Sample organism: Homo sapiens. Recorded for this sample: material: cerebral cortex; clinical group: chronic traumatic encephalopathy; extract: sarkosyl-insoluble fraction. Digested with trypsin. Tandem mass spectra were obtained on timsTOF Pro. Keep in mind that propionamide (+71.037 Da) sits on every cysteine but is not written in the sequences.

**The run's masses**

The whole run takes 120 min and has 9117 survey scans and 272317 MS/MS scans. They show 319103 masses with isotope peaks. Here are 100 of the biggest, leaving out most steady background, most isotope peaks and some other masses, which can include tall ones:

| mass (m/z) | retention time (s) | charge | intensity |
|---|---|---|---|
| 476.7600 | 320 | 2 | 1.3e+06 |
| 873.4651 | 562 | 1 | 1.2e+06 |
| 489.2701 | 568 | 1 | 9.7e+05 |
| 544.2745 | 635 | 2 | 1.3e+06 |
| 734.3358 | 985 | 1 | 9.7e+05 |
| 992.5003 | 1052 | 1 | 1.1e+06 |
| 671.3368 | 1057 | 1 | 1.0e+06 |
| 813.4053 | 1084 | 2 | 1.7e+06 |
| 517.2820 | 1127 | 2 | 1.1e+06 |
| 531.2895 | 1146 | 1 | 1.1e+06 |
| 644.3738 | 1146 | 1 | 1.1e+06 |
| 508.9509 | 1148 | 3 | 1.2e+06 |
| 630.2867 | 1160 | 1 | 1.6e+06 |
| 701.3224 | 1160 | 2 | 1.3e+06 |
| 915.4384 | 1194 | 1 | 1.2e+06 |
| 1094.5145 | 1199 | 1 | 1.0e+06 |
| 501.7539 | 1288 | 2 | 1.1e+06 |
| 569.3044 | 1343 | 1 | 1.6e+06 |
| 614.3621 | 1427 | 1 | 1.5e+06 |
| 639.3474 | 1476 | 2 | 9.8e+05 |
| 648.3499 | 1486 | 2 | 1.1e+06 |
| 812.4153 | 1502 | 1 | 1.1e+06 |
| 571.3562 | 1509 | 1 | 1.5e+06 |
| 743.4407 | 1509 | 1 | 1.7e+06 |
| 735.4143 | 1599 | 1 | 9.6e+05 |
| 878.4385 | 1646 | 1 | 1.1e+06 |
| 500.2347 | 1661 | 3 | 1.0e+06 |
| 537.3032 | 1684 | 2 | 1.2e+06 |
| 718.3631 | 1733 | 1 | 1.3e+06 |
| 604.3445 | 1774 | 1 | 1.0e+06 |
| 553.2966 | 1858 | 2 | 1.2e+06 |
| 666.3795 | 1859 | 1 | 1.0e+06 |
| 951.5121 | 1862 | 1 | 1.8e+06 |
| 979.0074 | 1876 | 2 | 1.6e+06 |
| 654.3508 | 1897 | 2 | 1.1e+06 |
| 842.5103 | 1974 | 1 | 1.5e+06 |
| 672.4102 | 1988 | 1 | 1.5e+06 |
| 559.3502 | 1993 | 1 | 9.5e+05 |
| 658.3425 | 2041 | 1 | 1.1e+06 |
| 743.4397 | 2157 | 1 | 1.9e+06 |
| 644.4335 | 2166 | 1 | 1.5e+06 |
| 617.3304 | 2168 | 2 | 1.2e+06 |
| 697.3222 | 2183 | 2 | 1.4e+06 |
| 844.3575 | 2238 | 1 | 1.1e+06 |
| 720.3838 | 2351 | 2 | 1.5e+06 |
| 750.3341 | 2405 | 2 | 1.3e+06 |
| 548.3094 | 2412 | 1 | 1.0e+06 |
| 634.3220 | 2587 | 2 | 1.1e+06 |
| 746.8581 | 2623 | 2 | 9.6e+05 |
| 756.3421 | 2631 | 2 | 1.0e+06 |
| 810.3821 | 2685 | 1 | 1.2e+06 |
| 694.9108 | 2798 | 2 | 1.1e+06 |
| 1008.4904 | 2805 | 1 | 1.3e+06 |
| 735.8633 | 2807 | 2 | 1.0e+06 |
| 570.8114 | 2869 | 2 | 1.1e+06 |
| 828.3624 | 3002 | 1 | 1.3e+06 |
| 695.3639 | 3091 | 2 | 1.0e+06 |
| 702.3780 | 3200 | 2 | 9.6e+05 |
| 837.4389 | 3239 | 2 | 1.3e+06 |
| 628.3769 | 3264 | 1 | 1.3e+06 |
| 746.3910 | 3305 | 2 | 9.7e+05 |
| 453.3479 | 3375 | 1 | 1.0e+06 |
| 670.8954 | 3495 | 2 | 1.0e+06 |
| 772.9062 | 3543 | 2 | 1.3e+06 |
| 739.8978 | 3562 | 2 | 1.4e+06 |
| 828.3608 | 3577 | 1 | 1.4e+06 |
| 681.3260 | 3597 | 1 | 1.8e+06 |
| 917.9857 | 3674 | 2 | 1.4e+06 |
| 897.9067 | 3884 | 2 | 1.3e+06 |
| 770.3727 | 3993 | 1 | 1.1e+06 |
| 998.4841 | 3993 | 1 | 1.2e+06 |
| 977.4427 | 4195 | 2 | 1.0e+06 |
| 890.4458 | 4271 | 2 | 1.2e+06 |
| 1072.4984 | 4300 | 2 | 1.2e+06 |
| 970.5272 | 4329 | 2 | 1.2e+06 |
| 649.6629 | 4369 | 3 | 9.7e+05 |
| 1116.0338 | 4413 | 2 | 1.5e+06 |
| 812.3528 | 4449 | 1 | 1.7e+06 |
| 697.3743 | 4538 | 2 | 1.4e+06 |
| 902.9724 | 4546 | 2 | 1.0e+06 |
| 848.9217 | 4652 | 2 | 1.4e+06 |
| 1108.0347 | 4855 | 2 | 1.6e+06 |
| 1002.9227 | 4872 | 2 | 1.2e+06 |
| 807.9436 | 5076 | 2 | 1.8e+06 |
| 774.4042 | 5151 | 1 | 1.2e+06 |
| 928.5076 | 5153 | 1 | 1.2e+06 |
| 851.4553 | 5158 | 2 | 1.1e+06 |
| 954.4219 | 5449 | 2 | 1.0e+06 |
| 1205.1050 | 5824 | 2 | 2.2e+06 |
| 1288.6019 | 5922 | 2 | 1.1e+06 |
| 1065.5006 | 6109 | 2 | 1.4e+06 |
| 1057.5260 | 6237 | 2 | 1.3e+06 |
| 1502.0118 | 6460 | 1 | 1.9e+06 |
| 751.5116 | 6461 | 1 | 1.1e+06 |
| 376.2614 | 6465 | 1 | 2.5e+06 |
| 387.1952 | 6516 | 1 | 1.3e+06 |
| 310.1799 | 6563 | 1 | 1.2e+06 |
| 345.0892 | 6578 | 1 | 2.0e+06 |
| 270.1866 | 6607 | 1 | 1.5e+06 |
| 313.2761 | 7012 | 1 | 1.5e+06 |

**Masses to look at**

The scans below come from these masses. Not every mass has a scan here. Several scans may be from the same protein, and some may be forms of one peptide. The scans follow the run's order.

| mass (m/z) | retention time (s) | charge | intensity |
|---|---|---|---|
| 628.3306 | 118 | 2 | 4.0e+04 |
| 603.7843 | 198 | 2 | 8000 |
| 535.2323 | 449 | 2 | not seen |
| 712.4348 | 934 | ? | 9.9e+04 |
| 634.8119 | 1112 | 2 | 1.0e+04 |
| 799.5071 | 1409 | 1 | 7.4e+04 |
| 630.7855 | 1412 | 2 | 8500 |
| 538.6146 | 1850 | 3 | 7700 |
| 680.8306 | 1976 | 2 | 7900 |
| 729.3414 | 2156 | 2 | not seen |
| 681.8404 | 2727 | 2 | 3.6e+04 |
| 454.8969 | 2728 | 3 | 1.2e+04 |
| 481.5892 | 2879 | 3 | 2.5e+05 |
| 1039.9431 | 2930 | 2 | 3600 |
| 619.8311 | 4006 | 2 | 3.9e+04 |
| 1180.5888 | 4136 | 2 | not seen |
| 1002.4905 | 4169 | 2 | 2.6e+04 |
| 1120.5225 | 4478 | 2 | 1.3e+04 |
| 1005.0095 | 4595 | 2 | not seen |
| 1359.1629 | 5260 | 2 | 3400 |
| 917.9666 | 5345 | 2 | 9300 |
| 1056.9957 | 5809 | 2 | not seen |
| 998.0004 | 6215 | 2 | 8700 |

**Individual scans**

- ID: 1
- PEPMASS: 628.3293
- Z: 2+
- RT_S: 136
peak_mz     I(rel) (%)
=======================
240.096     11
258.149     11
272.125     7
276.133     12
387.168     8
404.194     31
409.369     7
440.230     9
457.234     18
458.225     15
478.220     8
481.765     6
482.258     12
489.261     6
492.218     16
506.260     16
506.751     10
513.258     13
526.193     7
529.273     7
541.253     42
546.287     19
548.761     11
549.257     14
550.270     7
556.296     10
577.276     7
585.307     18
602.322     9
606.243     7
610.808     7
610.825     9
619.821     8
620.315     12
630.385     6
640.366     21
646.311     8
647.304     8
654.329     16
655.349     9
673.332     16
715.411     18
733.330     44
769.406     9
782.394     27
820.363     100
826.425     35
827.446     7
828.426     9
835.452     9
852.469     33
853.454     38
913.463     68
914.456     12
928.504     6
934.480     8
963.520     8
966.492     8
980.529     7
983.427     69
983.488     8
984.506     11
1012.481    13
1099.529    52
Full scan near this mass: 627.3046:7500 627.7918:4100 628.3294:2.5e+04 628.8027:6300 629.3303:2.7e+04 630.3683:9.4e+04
Labelled peaks: [(602.322, "y5"), (715.411, "y6"), (852.469, "y7"), (980.529, "y8"), (276.133, "b2"), (404.194, "b3"), (541.253, "b4"), (654.329, "b5"), (782.394, "b6"), (258.149, "y2-NH3"), (457.234, "y4-NH3"), (585.307, "y5-NH3"), (835.452, "y7-NH3"), (482.258, "y8-NH3²⁺"), (546.287, "y9-NH3²⁺"), (387.168, "b3-NH3"), (513.258, "a4"), (619.821, "prec-NH3²⁺")]
Ranked matches:
  FQQHIQAQQK - very high
From: Serine/threonine-protein kinase TAO1 (TAOK1, Q7L7X3)

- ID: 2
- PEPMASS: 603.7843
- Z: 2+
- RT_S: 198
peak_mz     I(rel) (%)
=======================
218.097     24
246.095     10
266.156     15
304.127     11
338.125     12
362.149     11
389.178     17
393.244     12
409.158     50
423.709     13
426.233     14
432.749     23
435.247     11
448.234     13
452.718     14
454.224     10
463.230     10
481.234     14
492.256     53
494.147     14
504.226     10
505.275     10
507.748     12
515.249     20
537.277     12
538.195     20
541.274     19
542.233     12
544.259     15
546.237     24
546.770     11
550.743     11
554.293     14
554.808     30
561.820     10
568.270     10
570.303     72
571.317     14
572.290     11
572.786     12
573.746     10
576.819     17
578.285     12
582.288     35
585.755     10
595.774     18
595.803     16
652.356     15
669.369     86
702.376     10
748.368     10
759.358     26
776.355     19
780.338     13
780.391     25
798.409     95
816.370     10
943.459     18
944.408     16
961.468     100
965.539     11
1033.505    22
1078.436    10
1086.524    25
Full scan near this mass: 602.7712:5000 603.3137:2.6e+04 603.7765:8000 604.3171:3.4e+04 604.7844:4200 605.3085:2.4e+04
Labelled peaks: [(570.303, "y5"), (669.369, "y6"), (798.409, "y7"), (961.468, "y8"), (481.234, "y8²⁺"), (246.095, "b2"), (409.158, "b3"), (538.195, "b4"), (780.391, "y7-H2O"), (943.459, "y8-H2O"), (507.748, "y9-H2O²⁺"), (218.097, "a2")]
Ranked matches:
  CAYEVSQAHK - high
From: Syntaxin-binding protein 3 (STXBP3, O00186)

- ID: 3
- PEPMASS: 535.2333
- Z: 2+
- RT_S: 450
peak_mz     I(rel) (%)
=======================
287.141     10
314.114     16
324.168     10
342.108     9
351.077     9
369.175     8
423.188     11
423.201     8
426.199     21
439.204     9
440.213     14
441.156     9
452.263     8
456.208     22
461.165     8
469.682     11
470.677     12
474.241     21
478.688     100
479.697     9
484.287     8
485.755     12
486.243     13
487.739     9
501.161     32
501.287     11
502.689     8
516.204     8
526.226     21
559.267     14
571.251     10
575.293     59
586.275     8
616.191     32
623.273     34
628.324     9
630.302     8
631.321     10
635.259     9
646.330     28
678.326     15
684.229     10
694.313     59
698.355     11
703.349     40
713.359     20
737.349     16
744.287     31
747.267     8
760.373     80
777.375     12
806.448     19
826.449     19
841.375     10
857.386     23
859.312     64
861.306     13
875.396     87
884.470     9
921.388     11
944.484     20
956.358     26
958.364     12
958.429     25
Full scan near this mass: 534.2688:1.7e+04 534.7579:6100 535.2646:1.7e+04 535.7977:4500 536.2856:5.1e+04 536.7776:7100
Labelled peaks: [(423.188, "y3"), (623.273, "y5"), (694.313, "y6"), (841.375, "y7"), (777.375, "y7-CH4SO"), (526.226, "prec-H2O²⁺")]
Ranked matches:
  NNFAAEM(ox)EK - high
From: Serine/threonine-protein kinase TAO1 (TAOK1, Q7L7X3)

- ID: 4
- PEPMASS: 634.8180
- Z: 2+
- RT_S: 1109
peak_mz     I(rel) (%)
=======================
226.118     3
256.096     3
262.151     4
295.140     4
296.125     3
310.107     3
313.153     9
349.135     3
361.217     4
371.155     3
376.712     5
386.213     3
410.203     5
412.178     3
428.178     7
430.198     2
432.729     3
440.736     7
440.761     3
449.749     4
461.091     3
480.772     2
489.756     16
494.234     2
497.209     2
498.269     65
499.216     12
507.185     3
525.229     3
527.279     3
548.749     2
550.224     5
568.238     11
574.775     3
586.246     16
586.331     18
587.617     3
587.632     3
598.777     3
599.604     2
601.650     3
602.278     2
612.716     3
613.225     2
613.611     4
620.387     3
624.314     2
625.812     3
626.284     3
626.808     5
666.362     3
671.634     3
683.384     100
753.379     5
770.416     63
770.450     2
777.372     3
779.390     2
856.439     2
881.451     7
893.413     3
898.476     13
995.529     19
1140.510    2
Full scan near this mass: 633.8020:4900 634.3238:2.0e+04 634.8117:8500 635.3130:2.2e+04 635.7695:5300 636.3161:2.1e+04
Labelled peaks: [(262.151, "y2"), (361.217, "y3"), (586.331, "y5"), (683.384, "y6"), (770.416, "y7"), (898.476, "y8"), (995.529, "y9"), (498.269, "y9²⁺"), (371.155, "b4"), (499.216, "b5"), (586.246, "b6"), (666.362, "y6-NH3"), (376.712, "y7-H2O²⁺"), (881.451, "y8-NH3"), (440.736, "y8-H2O²⁺"), (489.756, "y9-NH3²⁺"), (256.096, "b3-H2O"), (568.238, "b6-H2O"), (625.812, "prec-H2O²⁺"), (226.118, "int(PQ)"), (295.140, "int(PQS-H2O)"), (313.153, "int(PQS)"), (410.203, "int(PQSP)"), (428.178, "int(SDPQ)")]
Ranked matches:
  ASDPQSPPQVSR - very high
From: Serine/threonine-protein kinase TAO1 (TAOK1, Q7L7X3)

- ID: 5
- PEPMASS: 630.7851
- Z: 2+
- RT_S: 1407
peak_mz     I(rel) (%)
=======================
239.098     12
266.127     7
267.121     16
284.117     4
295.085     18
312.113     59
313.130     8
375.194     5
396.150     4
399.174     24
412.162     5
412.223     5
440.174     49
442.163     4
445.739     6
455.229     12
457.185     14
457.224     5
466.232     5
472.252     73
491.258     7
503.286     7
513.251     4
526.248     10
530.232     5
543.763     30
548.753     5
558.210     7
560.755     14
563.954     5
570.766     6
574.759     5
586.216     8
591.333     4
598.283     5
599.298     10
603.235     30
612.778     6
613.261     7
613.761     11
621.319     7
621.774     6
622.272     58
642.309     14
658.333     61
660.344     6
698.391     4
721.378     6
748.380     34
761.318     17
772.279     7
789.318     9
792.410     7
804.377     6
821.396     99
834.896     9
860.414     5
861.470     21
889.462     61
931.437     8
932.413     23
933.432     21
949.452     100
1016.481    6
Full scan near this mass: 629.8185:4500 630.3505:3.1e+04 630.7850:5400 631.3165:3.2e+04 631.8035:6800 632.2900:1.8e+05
Labelled peaks: [(375.194, "y3"), (472.252, "y4"), (658.333, "y5"), (821.396, "y6"), (949.452, "y7"), (543.763, "y8²⁺"), (312.113, "b2"), (440.174, "b3"), (603.235, "b4"), (789.318, "b5"), (455.229, "y4-NH3"), (804.377, "y6-NH3"), (931.437, "y7-H2O"), (466.232, "y7-H2O²⁺"), (586.216, "b4-NH3"), (772.279, "b5-NH3"), (284.117, "a2"), (761.318, "a5"), (621.774, "prec-H2O²⁺"), (622.272, "prec-NH3²⁺"), (266.127, "int(HQ)")]
Ranked matches:
  CHQYWPAER - very high
From: Receptor-type tyrosine-protein phosphatase S (PTPRS, Q13332) (or a close relative)

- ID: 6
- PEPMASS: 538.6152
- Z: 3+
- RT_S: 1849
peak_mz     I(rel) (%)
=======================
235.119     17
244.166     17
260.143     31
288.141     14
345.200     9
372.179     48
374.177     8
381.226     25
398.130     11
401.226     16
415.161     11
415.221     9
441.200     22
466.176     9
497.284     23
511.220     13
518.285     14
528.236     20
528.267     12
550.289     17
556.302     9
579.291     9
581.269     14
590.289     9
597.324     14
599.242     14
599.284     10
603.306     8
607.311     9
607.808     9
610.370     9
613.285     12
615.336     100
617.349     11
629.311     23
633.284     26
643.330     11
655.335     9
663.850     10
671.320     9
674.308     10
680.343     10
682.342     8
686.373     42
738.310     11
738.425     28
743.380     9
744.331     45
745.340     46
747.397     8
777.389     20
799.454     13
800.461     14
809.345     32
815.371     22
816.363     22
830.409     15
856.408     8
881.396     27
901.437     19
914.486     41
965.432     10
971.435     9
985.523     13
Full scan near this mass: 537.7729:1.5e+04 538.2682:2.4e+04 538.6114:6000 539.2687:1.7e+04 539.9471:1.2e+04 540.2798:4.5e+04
Labelled peaks: [(244.166, "y2"), (381.226, "y3"), (518.285, "y4"), (615.336, "y5"), (686.373, "y6"), (799.454, "y7"), (914.486, "y8"), (985.523, "y9"), (550.289, "y10²⁺"), (607.311, "y11²⁺"), (663.850, "y12²⁺"), (288.141, "b2"), (401.226, "b3"), (629.311, "b5"), (815.371, "b7"), (655.335, "y12-NH3²⁺"), (682.342, "b6-H2O"), (260.143, "a2"), (372.179, "int(PHH)"), (415.161, "int(NNAD)"), (607.808, "y11²⁺ isotope")]
Ranked matches:
  CLLNNADLAPHHPK - very high
From: Receptor-type tyrosine-protein phosphatase S (PTPRS, Q13332)

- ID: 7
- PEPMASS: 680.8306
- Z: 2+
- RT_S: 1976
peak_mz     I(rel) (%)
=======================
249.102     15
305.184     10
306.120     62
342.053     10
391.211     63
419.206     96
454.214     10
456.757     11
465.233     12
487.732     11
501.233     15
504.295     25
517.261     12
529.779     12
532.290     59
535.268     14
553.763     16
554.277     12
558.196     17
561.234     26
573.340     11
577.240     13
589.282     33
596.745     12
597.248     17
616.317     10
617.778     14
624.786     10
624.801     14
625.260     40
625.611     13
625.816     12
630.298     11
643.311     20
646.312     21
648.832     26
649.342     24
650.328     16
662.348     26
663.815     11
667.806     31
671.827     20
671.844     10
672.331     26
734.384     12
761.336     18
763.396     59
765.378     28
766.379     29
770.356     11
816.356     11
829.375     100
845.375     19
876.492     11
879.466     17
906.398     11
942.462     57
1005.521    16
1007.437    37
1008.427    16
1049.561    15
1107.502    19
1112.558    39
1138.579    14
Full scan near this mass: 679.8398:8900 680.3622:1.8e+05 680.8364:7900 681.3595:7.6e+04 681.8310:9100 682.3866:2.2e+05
Labelled peaks: [(305.184, "y3"), (535.268, "y5"), (829.375, "y7"), (942.462, "y8"), (1112.558, "y10"), (249.102, "b2"), (306.120, "b3"), (419.206, "b4"), (532.290, "b5"), (517.261, "y5-H2O"), (765.378, "y7-CH4SO"), (616.317, "y11-H2O²⁺"), (391.211, "a4"), (504.295, "a5"), (648.832, "prec-CH4SO²⁺"), (671.827, "prec-H2O²⁺"), (672.331, "prec-NH3²⁺")]
Ranked matches:
  (pyro)-EHGLIFM(ox)ETSAK - low
From: Ras-related protein Rab-2A (RAB2A, P61019) (or a close relative), if the peptide is right

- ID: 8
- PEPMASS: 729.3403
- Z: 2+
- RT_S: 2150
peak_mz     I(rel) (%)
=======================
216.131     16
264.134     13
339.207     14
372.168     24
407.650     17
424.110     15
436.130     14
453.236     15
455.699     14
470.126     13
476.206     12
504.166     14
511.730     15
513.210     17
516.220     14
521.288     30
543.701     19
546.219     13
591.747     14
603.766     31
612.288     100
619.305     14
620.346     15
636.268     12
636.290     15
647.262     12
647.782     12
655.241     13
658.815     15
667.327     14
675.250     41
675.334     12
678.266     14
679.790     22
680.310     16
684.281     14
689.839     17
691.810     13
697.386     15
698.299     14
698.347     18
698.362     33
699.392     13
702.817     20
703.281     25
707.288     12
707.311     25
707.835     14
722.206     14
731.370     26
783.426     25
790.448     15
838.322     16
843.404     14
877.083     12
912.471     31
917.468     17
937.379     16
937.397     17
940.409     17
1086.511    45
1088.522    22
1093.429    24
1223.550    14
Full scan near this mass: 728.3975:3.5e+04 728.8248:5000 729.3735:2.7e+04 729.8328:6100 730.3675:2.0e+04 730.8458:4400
Labelled peaks: [(521.288, "y5"), (783.426, "y7"), (912.471, "y8"), (1086.511, "y9"), (1223.550, "y10"), (612.288, "y10²⁺"), (372.168, "b3"), (546.219, "b4"), (675.250, "b5"), (838.322, "b6"), (937.379, "b7"), (216.131, "y2-H2O"), (1093.429, "b9-H2O"), (603.766, "b10-H2O²⁺"), (647.262, "a5")]
Ranked matches:
  SFHCEYVSSLSK - very high
From: V-type proton ATPase subunit S1 (ATP6AP1, Q15904)

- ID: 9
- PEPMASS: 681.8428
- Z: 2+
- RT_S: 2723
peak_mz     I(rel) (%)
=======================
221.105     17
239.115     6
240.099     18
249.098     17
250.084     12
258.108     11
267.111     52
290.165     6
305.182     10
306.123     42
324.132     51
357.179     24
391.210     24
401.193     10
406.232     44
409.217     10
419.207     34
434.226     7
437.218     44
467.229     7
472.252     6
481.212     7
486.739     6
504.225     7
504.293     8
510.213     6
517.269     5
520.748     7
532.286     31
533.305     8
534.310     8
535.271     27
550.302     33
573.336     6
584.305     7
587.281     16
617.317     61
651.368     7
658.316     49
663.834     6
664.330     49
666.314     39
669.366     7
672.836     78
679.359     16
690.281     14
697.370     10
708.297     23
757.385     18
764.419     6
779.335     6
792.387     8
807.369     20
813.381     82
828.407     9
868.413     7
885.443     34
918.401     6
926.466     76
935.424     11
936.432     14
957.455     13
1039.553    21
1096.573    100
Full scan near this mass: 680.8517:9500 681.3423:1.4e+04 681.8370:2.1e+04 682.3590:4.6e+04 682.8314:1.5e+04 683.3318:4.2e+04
Labelled peaks: [(305.182, "y3"), (406.232, "y4"), (535.271, "y5"), (666.314, "y6"), (813.381, "y7"), (926.466, "y8"), (1039.553, "y9"), (1096.573, "y10"), (617.317, "y11²⁺"), (267.111, "b2"), (324.132, "b3"), (437.218, "b4"), (550.302, "b5"), (697.370, "b6"), (828.407, "b7"), (957.455, "b8"), (517.269, "y5-H2O"), (249.098, "b2-H2O"), (306.123, "b3-H2O"), (419.207, "b4-H2O"), (532.286, "b5-H2O"), (679.359, "b6-H2O"), (520.748, "b9-H2O²⁺"), (239.115, "a2"), (672.836, "prec-H2O²⁺")]
Ranked matches:
  EHGLIFMETSAK - very high
From: Ras-related protein Rab-2A (RAB2A, P61019) (or a close relative)

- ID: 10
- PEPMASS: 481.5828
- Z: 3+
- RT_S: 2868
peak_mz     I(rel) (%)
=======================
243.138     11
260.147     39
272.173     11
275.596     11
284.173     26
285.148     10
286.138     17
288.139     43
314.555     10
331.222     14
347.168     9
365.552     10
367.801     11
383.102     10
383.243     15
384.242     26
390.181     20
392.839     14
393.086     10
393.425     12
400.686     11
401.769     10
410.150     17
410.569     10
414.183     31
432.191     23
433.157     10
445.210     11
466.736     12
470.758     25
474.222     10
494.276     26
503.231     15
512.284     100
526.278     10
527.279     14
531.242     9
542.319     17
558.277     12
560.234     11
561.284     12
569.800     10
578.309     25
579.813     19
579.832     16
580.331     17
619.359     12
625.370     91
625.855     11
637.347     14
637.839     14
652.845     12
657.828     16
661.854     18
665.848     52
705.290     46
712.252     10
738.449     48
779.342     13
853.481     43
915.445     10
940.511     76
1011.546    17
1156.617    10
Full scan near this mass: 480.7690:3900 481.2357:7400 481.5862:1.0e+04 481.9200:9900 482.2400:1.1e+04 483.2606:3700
Labelled peaks: [(284.173, "y2"), (383.243, "y3"), (512.284, "y4"), (625.370, "y5"), (738.449, "y6"), (853.481, "y7"), (940.511, "y8"), (470.758, "y8²⁺"), (1011.546, "y9"), (578.309, "y11²⁺"), (288.139, "b2"), (432.191, "b4"), (503.231, "b5"), (705.290, "b7"), (494.276, "y4-H2O"), (569.800, "y11-NH3²⁺"), (414.183, "b4-H2O"), (260.147, "a2")]
Ranked matches:
  CLGSASDLLEVHK - very high
From: Serine/threonine-protein kinase TAO1 (TAOK1, Q7L7X3) (or a close relative)

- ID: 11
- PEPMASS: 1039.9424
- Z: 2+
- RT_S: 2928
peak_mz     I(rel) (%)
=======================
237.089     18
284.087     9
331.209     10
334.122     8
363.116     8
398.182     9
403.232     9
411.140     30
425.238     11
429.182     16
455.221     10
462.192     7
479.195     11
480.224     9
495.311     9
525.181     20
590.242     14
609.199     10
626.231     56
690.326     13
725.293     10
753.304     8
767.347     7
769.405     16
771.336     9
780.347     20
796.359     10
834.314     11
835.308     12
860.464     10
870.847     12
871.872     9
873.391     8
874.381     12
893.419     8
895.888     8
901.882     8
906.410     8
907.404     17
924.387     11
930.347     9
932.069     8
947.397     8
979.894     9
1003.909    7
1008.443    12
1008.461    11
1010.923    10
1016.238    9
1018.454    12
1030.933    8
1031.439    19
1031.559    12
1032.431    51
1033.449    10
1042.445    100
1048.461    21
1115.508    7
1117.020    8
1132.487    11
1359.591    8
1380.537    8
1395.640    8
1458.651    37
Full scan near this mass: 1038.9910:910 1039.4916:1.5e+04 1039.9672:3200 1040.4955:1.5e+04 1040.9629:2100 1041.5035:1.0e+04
Labelled peaks: [(331.209, "y3"), (690.326, "y6"), (1031.439, "y9"), (1132.487, "y10"), (873.391, "y16²⁺"), (334.122, "b2"), (590.242, "b5"), (834.314, "b7"), (947.397, "b8"), (398.182, "b3-CH4SO"), (1030.933, "prec-H2O²⁺")]
Ranked matches:
  WM(ox)QGAEDLTPEDDM(ox)PVGR - high
From: Receptor-type tyrosine-protein phosphatase S (PTPRS, Q13332)

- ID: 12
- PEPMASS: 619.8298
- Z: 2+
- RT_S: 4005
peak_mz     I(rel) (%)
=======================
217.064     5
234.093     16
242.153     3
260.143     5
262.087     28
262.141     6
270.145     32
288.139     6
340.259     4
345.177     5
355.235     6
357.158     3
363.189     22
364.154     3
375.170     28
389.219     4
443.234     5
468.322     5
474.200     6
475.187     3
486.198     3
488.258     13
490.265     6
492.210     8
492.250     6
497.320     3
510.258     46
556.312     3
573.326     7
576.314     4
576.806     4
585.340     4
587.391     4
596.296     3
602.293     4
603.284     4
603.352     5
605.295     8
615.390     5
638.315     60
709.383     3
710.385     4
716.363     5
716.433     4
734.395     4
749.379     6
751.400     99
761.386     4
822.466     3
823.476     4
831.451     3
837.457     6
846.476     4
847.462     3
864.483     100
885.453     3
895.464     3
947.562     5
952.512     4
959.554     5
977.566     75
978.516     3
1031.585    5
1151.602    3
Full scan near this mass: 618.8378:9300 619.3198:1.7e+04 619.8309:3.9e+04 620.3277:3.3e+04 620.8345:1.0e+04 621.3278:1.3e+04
Labelled peaks: [(262.141, "y2"), (363.189, "y3"), (510.258, "y4"), (638.315, "y5"), (751.400, "y6"), (864.483, "y7"), (977.566, "y8"), (1151.602, "y9"), (576.314, "y9²⁺"), (262.087, "b2"), (375.170, "b3"), (488.258, "b4"), (345.177, "y3-H2O"), (492.250, "y4-H2O"), (846.476, "y7-H2O"), (847.462, "y7-NH3"), (959.554, "y8-H2O"), (357.158, "b3-H2O"), (234.093, "a2"), (260.143, "int(CL-CO)"), (288.139, "int(CL)"), (340.259, "int(LLL)"), (355.235, "int(LLQ)"), (364.154, "int(FTD)"), (389.219, "int(LQF)"), (468.322, "int(LLLQ)"), (490.265, "int(LQFT)"), (492.210, "int(QFTD)")]
Ranked matches:
  SCLLLQFTDK - very high
From: Ras-related protein Rab-2A (RAB2A, P61019) (or a close relative)

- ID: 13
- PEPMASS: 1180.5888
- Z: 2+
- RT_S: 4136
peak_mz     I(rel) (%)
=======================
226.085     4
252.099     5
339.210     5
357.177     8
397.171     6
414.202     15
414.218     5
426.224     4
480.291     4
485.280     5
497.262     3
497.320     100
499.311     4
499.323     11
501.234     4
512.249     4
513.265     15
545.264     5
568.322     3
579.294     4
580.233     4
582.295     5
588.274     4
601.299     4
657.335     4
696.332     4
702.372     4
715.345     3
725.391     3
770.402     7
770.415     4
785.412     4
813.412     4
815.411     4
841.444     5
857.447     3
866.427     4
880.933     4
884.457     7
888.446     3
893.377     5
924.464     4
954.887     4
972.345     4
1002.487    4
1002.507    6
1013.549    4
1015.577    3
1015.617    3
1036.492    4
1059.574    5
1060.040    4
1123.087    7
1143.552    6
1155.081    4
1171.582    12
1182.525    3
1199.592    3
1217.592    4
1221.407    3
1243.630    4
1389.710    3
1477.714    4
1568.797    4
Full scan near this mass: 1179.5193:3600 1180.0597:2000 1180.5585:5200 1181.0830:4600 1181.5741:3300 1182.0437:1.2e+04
Labelled peaks: [(497.320, "y4"), (770.415, "y7"), (841.444, "y8"), (1143.552, "y10"), (1389.710, "y12"), (880.933, "y17²⁺"), (924.464, "y18²⁺"), (1002.507, "y20²⁺"), (1123.087, "y22²⁺"), (357.177, "b3"), (414.202, "b4"), (513.265, "b5"), (813.412, "b9"), (884.457, "b10"), (1217.592, "b13"), (480.291, "y4-NH3"), (815.411, "y15-NH3²⁺"), (226.085, "b2-H2O"), (397.171, "b4-NH3"), (582.295, "b6-H2O"), (696.332, "b8-H2O"), (866.427, "b10-H2O"), (1199.592, "b13-H2O"), (1036.492, "b21-NH3²⁺"), (785.412, "a9"), (1171.582, "prec-H2O²⁺")]
Ranked matches:
  DQIGVSGGVASFVCQATGDPKPR - very high
From: Receptor-type tyrosine-protein phosphatase S (PTPRS, Q13332)

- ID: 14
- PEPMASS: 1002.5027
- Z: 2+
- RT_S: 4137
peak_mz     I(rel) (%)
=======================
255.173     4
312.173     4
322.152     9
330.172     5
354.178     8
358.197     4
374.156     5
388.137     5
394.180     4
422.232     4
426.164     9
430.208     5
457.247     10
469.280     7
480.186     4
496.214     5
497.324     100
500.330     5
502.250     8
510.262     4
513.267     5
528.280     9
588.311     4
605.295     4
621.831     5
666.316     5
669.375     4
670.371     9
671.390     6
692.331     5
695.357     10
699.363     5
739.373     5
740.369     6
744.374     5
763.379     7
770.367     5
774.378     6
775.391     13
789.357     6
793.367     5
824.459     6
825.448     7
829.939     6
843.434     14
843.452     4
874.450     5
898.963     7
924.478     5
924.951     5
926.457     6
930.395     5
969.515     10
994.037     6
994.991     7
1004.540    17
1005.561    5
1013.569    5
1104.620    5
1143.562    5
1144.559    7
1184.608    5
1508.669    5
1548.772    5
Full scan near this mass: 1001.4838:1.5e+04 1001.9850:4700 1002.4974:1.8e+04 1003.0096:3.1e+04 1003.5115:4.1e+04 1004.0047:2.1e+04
Compared with scan 13, this peptide measures about 356.17 Da lighter. The peaks in common include that scan's y4, y10 and y18²⁺. Shifted by that mass: that scan's b9 to 457.247 (b6 here), b10 to 528.280 (b7 here).
Labelled peaks: [(497.324, "y4"), (669.375, "y6"), (969.515, "y9"), (1143.562, "y10"), (621.831, "y11²⁺"), (695.357, "y12²⁺"), (774.378, "y14²⁺"), (924.478, "y18²⁺"), (457.247, "b6"), (528.280, "b7"), (510.262, "b7-H2O"), (744.374, "b9-H2O"), (843.434, "b10-H2O")]
Ranked matches:
  GVSGGVASFVCQATGDPKPR - high
From: Receptor-type tyrosine-protein phosphatase S (PTPRS, Q13332)

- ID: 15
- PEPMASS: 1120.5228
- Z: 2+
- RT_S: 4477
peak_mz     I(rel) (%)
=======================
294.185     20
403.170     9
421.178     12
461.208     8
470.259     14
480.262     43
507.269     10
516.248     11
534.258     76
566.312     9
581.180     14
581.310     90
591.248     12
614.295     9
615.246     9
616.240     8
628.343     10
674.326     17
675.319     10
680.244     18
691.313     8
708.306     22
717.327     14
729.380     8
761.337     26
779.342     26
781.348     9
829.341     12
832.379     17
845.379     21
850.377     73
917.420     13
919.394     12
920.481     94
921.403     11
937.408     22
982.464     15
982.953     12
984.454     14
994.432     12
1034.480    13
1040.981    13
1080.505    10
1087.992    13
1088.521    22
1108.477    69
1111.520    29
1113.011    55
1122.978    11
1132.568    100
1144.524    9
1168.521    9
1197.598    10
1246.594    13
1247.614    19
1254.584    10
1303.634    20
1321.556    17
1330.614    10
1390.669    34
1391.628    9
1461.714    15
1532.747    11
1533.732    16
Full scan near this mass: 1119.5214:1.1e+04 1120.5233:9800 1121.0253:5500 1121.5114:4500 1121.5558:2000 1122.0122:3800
Labelled peaks: [(294.185, "y2"), (480.262, "y3"), (581.310, "y4"), (920.481, "y7"), (1132.568, "y9"), (1246.594, "y10"), (1303.634, "y11"), (1390.669, "y12"), (1461.714, "y13"), (1532.747, "y14"), (1034.480, "y18²⁺"), (421.178, "b4"), (534.258, "b5"), (708.306, "b6"), (779.342, "b7"), (850.377, "b8"), (937.408, "b9"), (994.432, "b10"), (1108.477, "b11"), (845.379, "y15-NH3²⁺"), (403.170, "b4-H2O"), (470.259, "b5-CH4SO"), (516.248, "b5-H2O"), (761.337, "b7-H2O"), (832.379, "b8-H2O"), (919.394, "b9-H2O"), (1088.521, "prec-CH4SO²⁺"), (1111.520, "prec-H2O²⁺")]
Ranked matches:
  TATM(ox)LCAASGNPDPEITWFK - very high
From: Receptor-type tyrosine-protein phosphatase S (PTPRS, Q13332) (or a close relative)

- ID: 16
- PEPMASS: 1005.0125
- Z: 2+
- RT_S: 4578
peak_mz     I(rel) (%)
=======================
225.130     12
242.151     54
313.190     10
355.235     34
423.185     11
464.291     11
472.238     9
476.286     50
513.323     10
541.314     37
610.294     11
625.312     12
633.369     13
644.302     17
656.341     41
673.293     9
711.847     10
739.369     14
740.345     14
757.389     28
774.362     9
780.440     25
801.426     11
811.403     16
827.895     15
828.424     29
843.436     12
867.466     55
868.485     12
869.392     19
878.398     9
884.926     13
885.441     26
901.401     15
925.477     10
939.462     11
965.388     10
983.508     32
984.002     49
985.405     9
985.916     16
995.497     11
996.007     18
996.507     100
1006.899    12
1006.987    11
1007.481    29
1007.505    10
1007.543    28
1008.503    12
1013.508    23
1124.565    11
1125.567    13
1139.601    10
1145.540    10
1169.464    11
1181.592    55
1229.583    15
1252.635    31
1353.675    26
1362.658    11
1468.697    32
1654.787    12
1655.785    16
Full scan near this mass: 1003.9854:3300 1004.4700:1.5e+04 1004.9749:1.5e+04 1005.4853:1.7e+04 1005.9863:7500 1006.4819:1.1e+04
Labelled peaks: [(476.286, "y4"), (633.369, "y5"), (780.440, "y6"), (867.466, "y7"), (996.507, "y8"), (1124.565, "y9"), (1181.592, "y10"), (1252.635, "y11"), (1353.675, "y12"), (1468.697, "y13"), (1654.787, "y14"), (827.895, "y14²⁺"), (242.151, "b2"), (355.235, "b3"), (541.314, "b4"), (656.341, "b5"), (757.389, "b6"), (828.424, "b7"), (885.441, "b8"), (1013.508, "b9"), (1229.583, "b11"), (939.462, "y16-H2O²⁺"), (739.369, "b6-H2O"), (811.403, "b7-NH3"), (995.497, "b9-H2O"), (513.323, "a4"), (996.007, "prec-H2O²⁺"), (1125.567, "y9 isotope"), (1655.785, "y14 isotope")]
Ranked matches:
  LQIWDTAGQESFR(cit)SITR - high
From: Ras-related protein Rab-2A (RAB2A, P61019) (or a close relative)

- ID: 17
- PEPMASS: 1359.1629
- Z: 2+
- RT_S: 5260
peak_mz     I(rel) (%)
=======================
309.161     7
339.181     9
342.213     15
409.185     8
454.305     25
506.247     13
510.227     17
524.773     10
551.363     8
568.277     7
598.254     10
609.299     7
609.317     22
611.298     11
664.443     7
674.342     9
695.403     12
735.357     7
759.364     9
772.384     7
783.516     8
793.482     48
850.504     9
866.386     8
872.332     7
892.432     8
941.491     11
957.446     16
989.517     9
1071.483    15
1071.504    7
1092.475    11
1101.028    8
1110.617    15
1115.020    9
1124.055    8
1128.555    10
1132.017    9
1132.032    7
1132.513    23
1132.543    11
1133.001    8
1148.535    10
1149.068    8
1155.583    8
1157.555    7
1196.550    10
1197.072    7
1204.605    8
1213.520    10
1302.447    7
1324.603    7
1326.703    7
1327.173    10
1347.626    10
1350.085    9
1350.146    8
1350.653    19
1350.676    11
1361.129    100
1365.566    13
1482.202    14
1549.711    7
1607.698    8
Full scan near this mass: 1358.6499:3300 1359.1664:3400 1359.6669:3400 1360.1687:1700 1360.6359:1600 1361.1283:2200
Labelled peaks: none
Ranked matches: unidentified

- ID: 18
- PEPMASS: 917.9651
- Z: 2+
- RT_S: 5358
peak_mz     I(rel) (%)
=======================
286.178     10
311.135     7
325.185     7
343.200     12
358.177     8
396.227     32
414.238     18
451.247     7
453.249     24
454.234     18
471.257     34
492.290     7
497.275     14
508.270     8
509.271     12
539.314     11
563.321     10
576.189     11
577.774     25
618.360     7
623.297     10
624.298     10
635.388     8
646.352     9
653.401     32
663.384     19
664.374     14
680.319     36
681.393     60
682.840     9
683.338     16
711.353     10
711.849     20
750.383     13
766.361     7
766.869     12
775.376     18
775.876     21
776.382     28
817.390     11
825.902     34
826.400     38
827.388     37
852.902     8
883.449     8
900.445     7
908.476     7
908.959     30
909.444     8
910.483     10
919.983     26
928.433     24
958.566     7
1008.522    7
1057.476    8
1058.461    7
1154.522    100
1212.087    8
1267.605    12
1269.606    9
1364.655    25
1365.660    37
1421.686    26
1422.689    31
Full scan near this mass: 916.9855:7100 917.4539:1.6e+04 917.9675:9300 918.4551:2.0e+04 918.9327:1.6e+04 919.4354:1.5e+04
Labelled peaks: [(508.270, "y3"), (623.297, "y4"), (680.319, "y5"), (827.388, "y6"), (928.433, "y7"), (1057.476, "y8"), (1154.522, "y9"), (577.774, "y9²⁺"), (1267.605, "y10"), (1364.655, "y11"), (682.840, "y11²⁺"), (1421.686, "y12"), (711.353, "y12²⁺"), (775.376, "y13²⁺"), (825.902, "y14²⁺"), (286.178, "b3"), (414.238, "b4"), (471.257, "b5"), (681.393, "b7"), (1008.522, "b10"), (766.361, "y13-H2O²⁺"), (766.869, "y13-NH3²⁺"), (817.390, "y14-NH3²⁺"), (852.902, "y15-NH3²⁺"), (396.227, "b4-H2O"), (453.249, "b5-H2O"), (454.234, "b5-NH3"), (663.384, "b7-H2O"), (664.374, "b7-NH3"), (653.401, "a7"), (908.959, "prec-H2O²⁺"), (909.444, "prec-NH3²⁺"), (775.876, "y13²⁺ isotope"), (776.382, "y13²⁺ 2nd isotope"), (826.400, "y14²⁺ isotope"), (1365.660, "y11 isotope"), (1422.689, "y12 isotope")]
Ranked matches:
  IATQGPLPETFGDFWR - very high
From: Receptor-type tyrosine-protein phosphatase S (PTPRS, Q13332)

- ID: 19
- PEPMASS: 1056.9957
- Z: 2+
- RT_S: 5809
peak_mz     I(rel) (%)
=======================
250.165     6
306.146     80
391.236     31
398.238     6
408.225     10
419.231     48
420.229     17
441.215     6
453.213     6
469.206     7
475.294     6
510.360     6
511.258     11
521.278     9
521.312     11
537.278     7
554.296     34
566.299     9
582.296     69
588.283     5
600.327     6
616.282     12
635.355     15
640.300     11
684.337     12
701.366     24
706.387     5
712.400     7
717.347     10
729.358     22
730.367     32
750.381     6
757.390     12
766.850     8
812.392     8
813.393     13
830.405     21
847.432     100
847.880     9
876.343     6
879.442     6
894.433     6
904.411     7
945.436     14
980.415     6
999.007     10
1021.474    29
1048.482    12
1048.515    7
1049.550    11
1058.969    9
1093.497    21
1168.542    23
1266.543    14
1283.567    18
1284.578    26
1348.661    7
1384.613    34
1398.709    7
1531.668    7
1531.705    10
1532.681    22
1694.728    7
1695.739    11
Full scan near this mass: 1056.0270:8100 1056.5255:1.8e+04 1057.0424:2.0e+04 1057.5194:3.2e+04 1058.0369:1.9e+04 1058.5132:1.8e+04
Labelled peaks: [(408.225, "y3"), (521.312, "y4"), (635.355, "y5"), (750.381, "y6"), (847.432, "y7"), (1021.474, "y8"), (1168.542, "y9"), (1283.567, "y10"), (1384.613, "y11"), (1531.705, "y12"), (1694.728, "y13"), (847.880, "y13²⁺"), (904.411, "y14²⁺"), (306.146, "b3"), (419.231, "b4"), (582.296, "b5"), (729.358, "b6"), (830.405, "b7"), (945.436, "b8"), (1266.543, "b10"), (812.392, "b7-H2O"), (391.236, "a4"), (554.296, "a5"), (701.366, "a6"), (1048.482, "prec-NH3²⁺"), (511.258, "int(AYIY)"), (1284.578, "y10 isotope"), (1695.739, "y13 isotope")]
Ranked matches:
  AAYIYFTDFCPDNLFNK - very high
From: Syntaxin-binding protein 3 (STXBP3, O00186)

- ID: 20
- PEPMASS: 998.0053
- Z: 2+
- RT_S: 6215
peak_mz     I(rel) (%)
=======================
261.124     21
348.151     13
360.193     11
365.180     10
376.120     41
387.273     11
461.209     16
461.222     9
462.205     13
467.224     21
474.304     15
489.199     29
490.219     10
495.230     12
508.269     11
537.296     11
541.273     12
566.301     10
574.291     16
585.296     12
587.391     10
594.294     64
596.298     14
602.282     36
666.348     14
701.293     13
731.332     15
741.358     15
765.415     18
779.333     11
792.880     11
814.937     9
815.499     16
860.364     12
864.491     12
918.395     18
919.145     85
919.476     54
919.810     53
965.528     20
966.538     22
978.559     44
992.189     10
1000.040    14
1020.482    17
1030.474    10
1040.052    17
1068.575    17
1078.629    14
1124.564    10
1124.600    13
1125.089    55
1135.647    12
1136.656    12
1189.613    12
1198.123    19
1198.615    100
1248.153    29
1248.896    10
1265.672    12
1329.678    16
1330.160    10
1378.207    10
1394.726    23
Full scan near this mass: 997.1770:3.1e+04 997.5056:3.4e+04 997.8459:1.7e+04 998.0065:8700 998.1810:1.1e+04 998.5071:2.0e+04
Labelled peaks: [(537.296, "y4"), (666.348, "y5"), (765.415, "y6"), (864.491, "y7"), (965.528, "y8"), (1078.629, "y9"), (1135.647, "y10"), (376.120, "b3"), (489.199, "b4"), (602.282, "b5"), (731.332, "b6"), (860.364, "b7"), (1030.474, "b9"), (1329.678, "b12"), (461.209, "a4"), (574.291, "a5"), (966.538, "y8 isotope"), (1136.656, "y10 isotope")]
Ranked matches:
  (fo)-MTDLLEEGITVVENIYK - high
From: Syntaxin-binding protein 3 (STXBP3, O00186)

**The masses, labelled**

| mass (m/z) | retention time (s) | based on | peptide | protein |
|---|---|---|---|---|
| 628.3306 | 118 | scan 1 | FQQHIQAQQK | TAOK1 |
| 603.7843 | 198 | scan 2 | CAYEVSQAHK | STXBP3 |
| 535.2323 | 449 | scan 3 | NNFAAEM(ox)EK | TAOK1 |
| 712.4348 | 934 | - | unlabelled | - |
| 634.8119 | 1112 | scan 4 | ASDPQSPPQVSR | TAOK1 |
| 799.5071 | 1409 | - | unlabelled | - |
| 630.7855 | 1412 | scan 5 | CHQYWPAER | PTPRS (or a close relative) |
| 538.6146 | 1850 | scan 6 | CLLNNADLAPHHPK | PTPRS |
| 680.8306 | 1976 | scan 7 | (pyro)-EHGLIFM(ox)ETSAK (uncertain) | RAB2A (or a close relative), if the peptide is right |
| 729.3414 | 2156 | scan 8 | SFHCEYVSSLSK | ATP6AP1 |
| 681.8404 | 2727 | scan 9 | EHGLIFMETSAK | RAB2A (or a close relative) |
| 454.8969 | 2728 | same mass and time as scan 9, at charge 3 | EHGLIFMETSAK | RAB2A (or a close relative) |
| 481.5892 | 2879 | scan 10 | CLGSASDLLEVHK | TAOK1 (or a close relative) |
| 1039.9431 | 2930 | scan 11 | WM(ox)QGAEDLTPEDDM(ox)PVGR | PTPRS |
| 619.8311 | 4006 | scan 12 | SCLLLQFTDK | RAB2A (or a close relative) |
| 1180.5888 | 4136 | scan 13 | DQIGVSGGVASFVCQATGDPKPR | PTPRS |
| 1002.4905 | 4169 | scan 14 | GVSGGVASFVCQATGDPKPR | PTPRS |
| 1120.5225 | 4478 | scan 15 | TATM(ox)LCAASGNPDPEITWFK | PTPRS (or a close relative) |
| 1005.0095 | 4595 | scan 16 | LQIWDTAGQESFR(cit)SITR | RAB2A (or a close relative) |
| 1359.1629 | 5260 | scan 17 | unlabelled | - |
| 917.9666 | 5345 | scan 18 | IATQGPLPETFGDFWR | PTPRS |
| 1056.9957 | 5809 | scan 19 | AAYIYFTDFCPDNLFNK | STXBP3 |
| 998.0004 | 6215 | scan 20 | (fo)-MTDLLEEGITVVENIYK | STXBP3 |

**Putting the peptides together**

- Scans 1, 3, 4 and 10: 4 peptides of Serine/threonine-protein kinase TAO1 (TAOK1, Q7L7X3). These scans cover residues 108-120, 416-427, 505-513 and 536-545 of its 1001 residues. 1 of the peptides could also come from a close relative.
- Scans 2, 19 and 20: 3 peptides of Syntaxin-binding protein 3 (STXBP3, O00186). These scans cover residues 51-67, 105-121 and 546-555 of its 592 residues.
- Scans 5, 6, 11, 13, 14, 15 and 18: 7 peptides of Receptor-type tyrosine-protein phosphatase S (PTPRS, Q13332). These scans cover residues 41-63, 151-170, 278-295, 1323-1336, 1462-1477 and 1790-1798 of its 1948 residues. 2 of the peptides could also come from a close relative.
- Scans 9, 12 and 16: 3 peptides of Ras-related protein Rab-2A (RAB2A, P61019). These scans cover residues 20-29, 57-73 and 140-151 of its 212 residues. Each could also come from a close relative. Scan 7 may belong here too.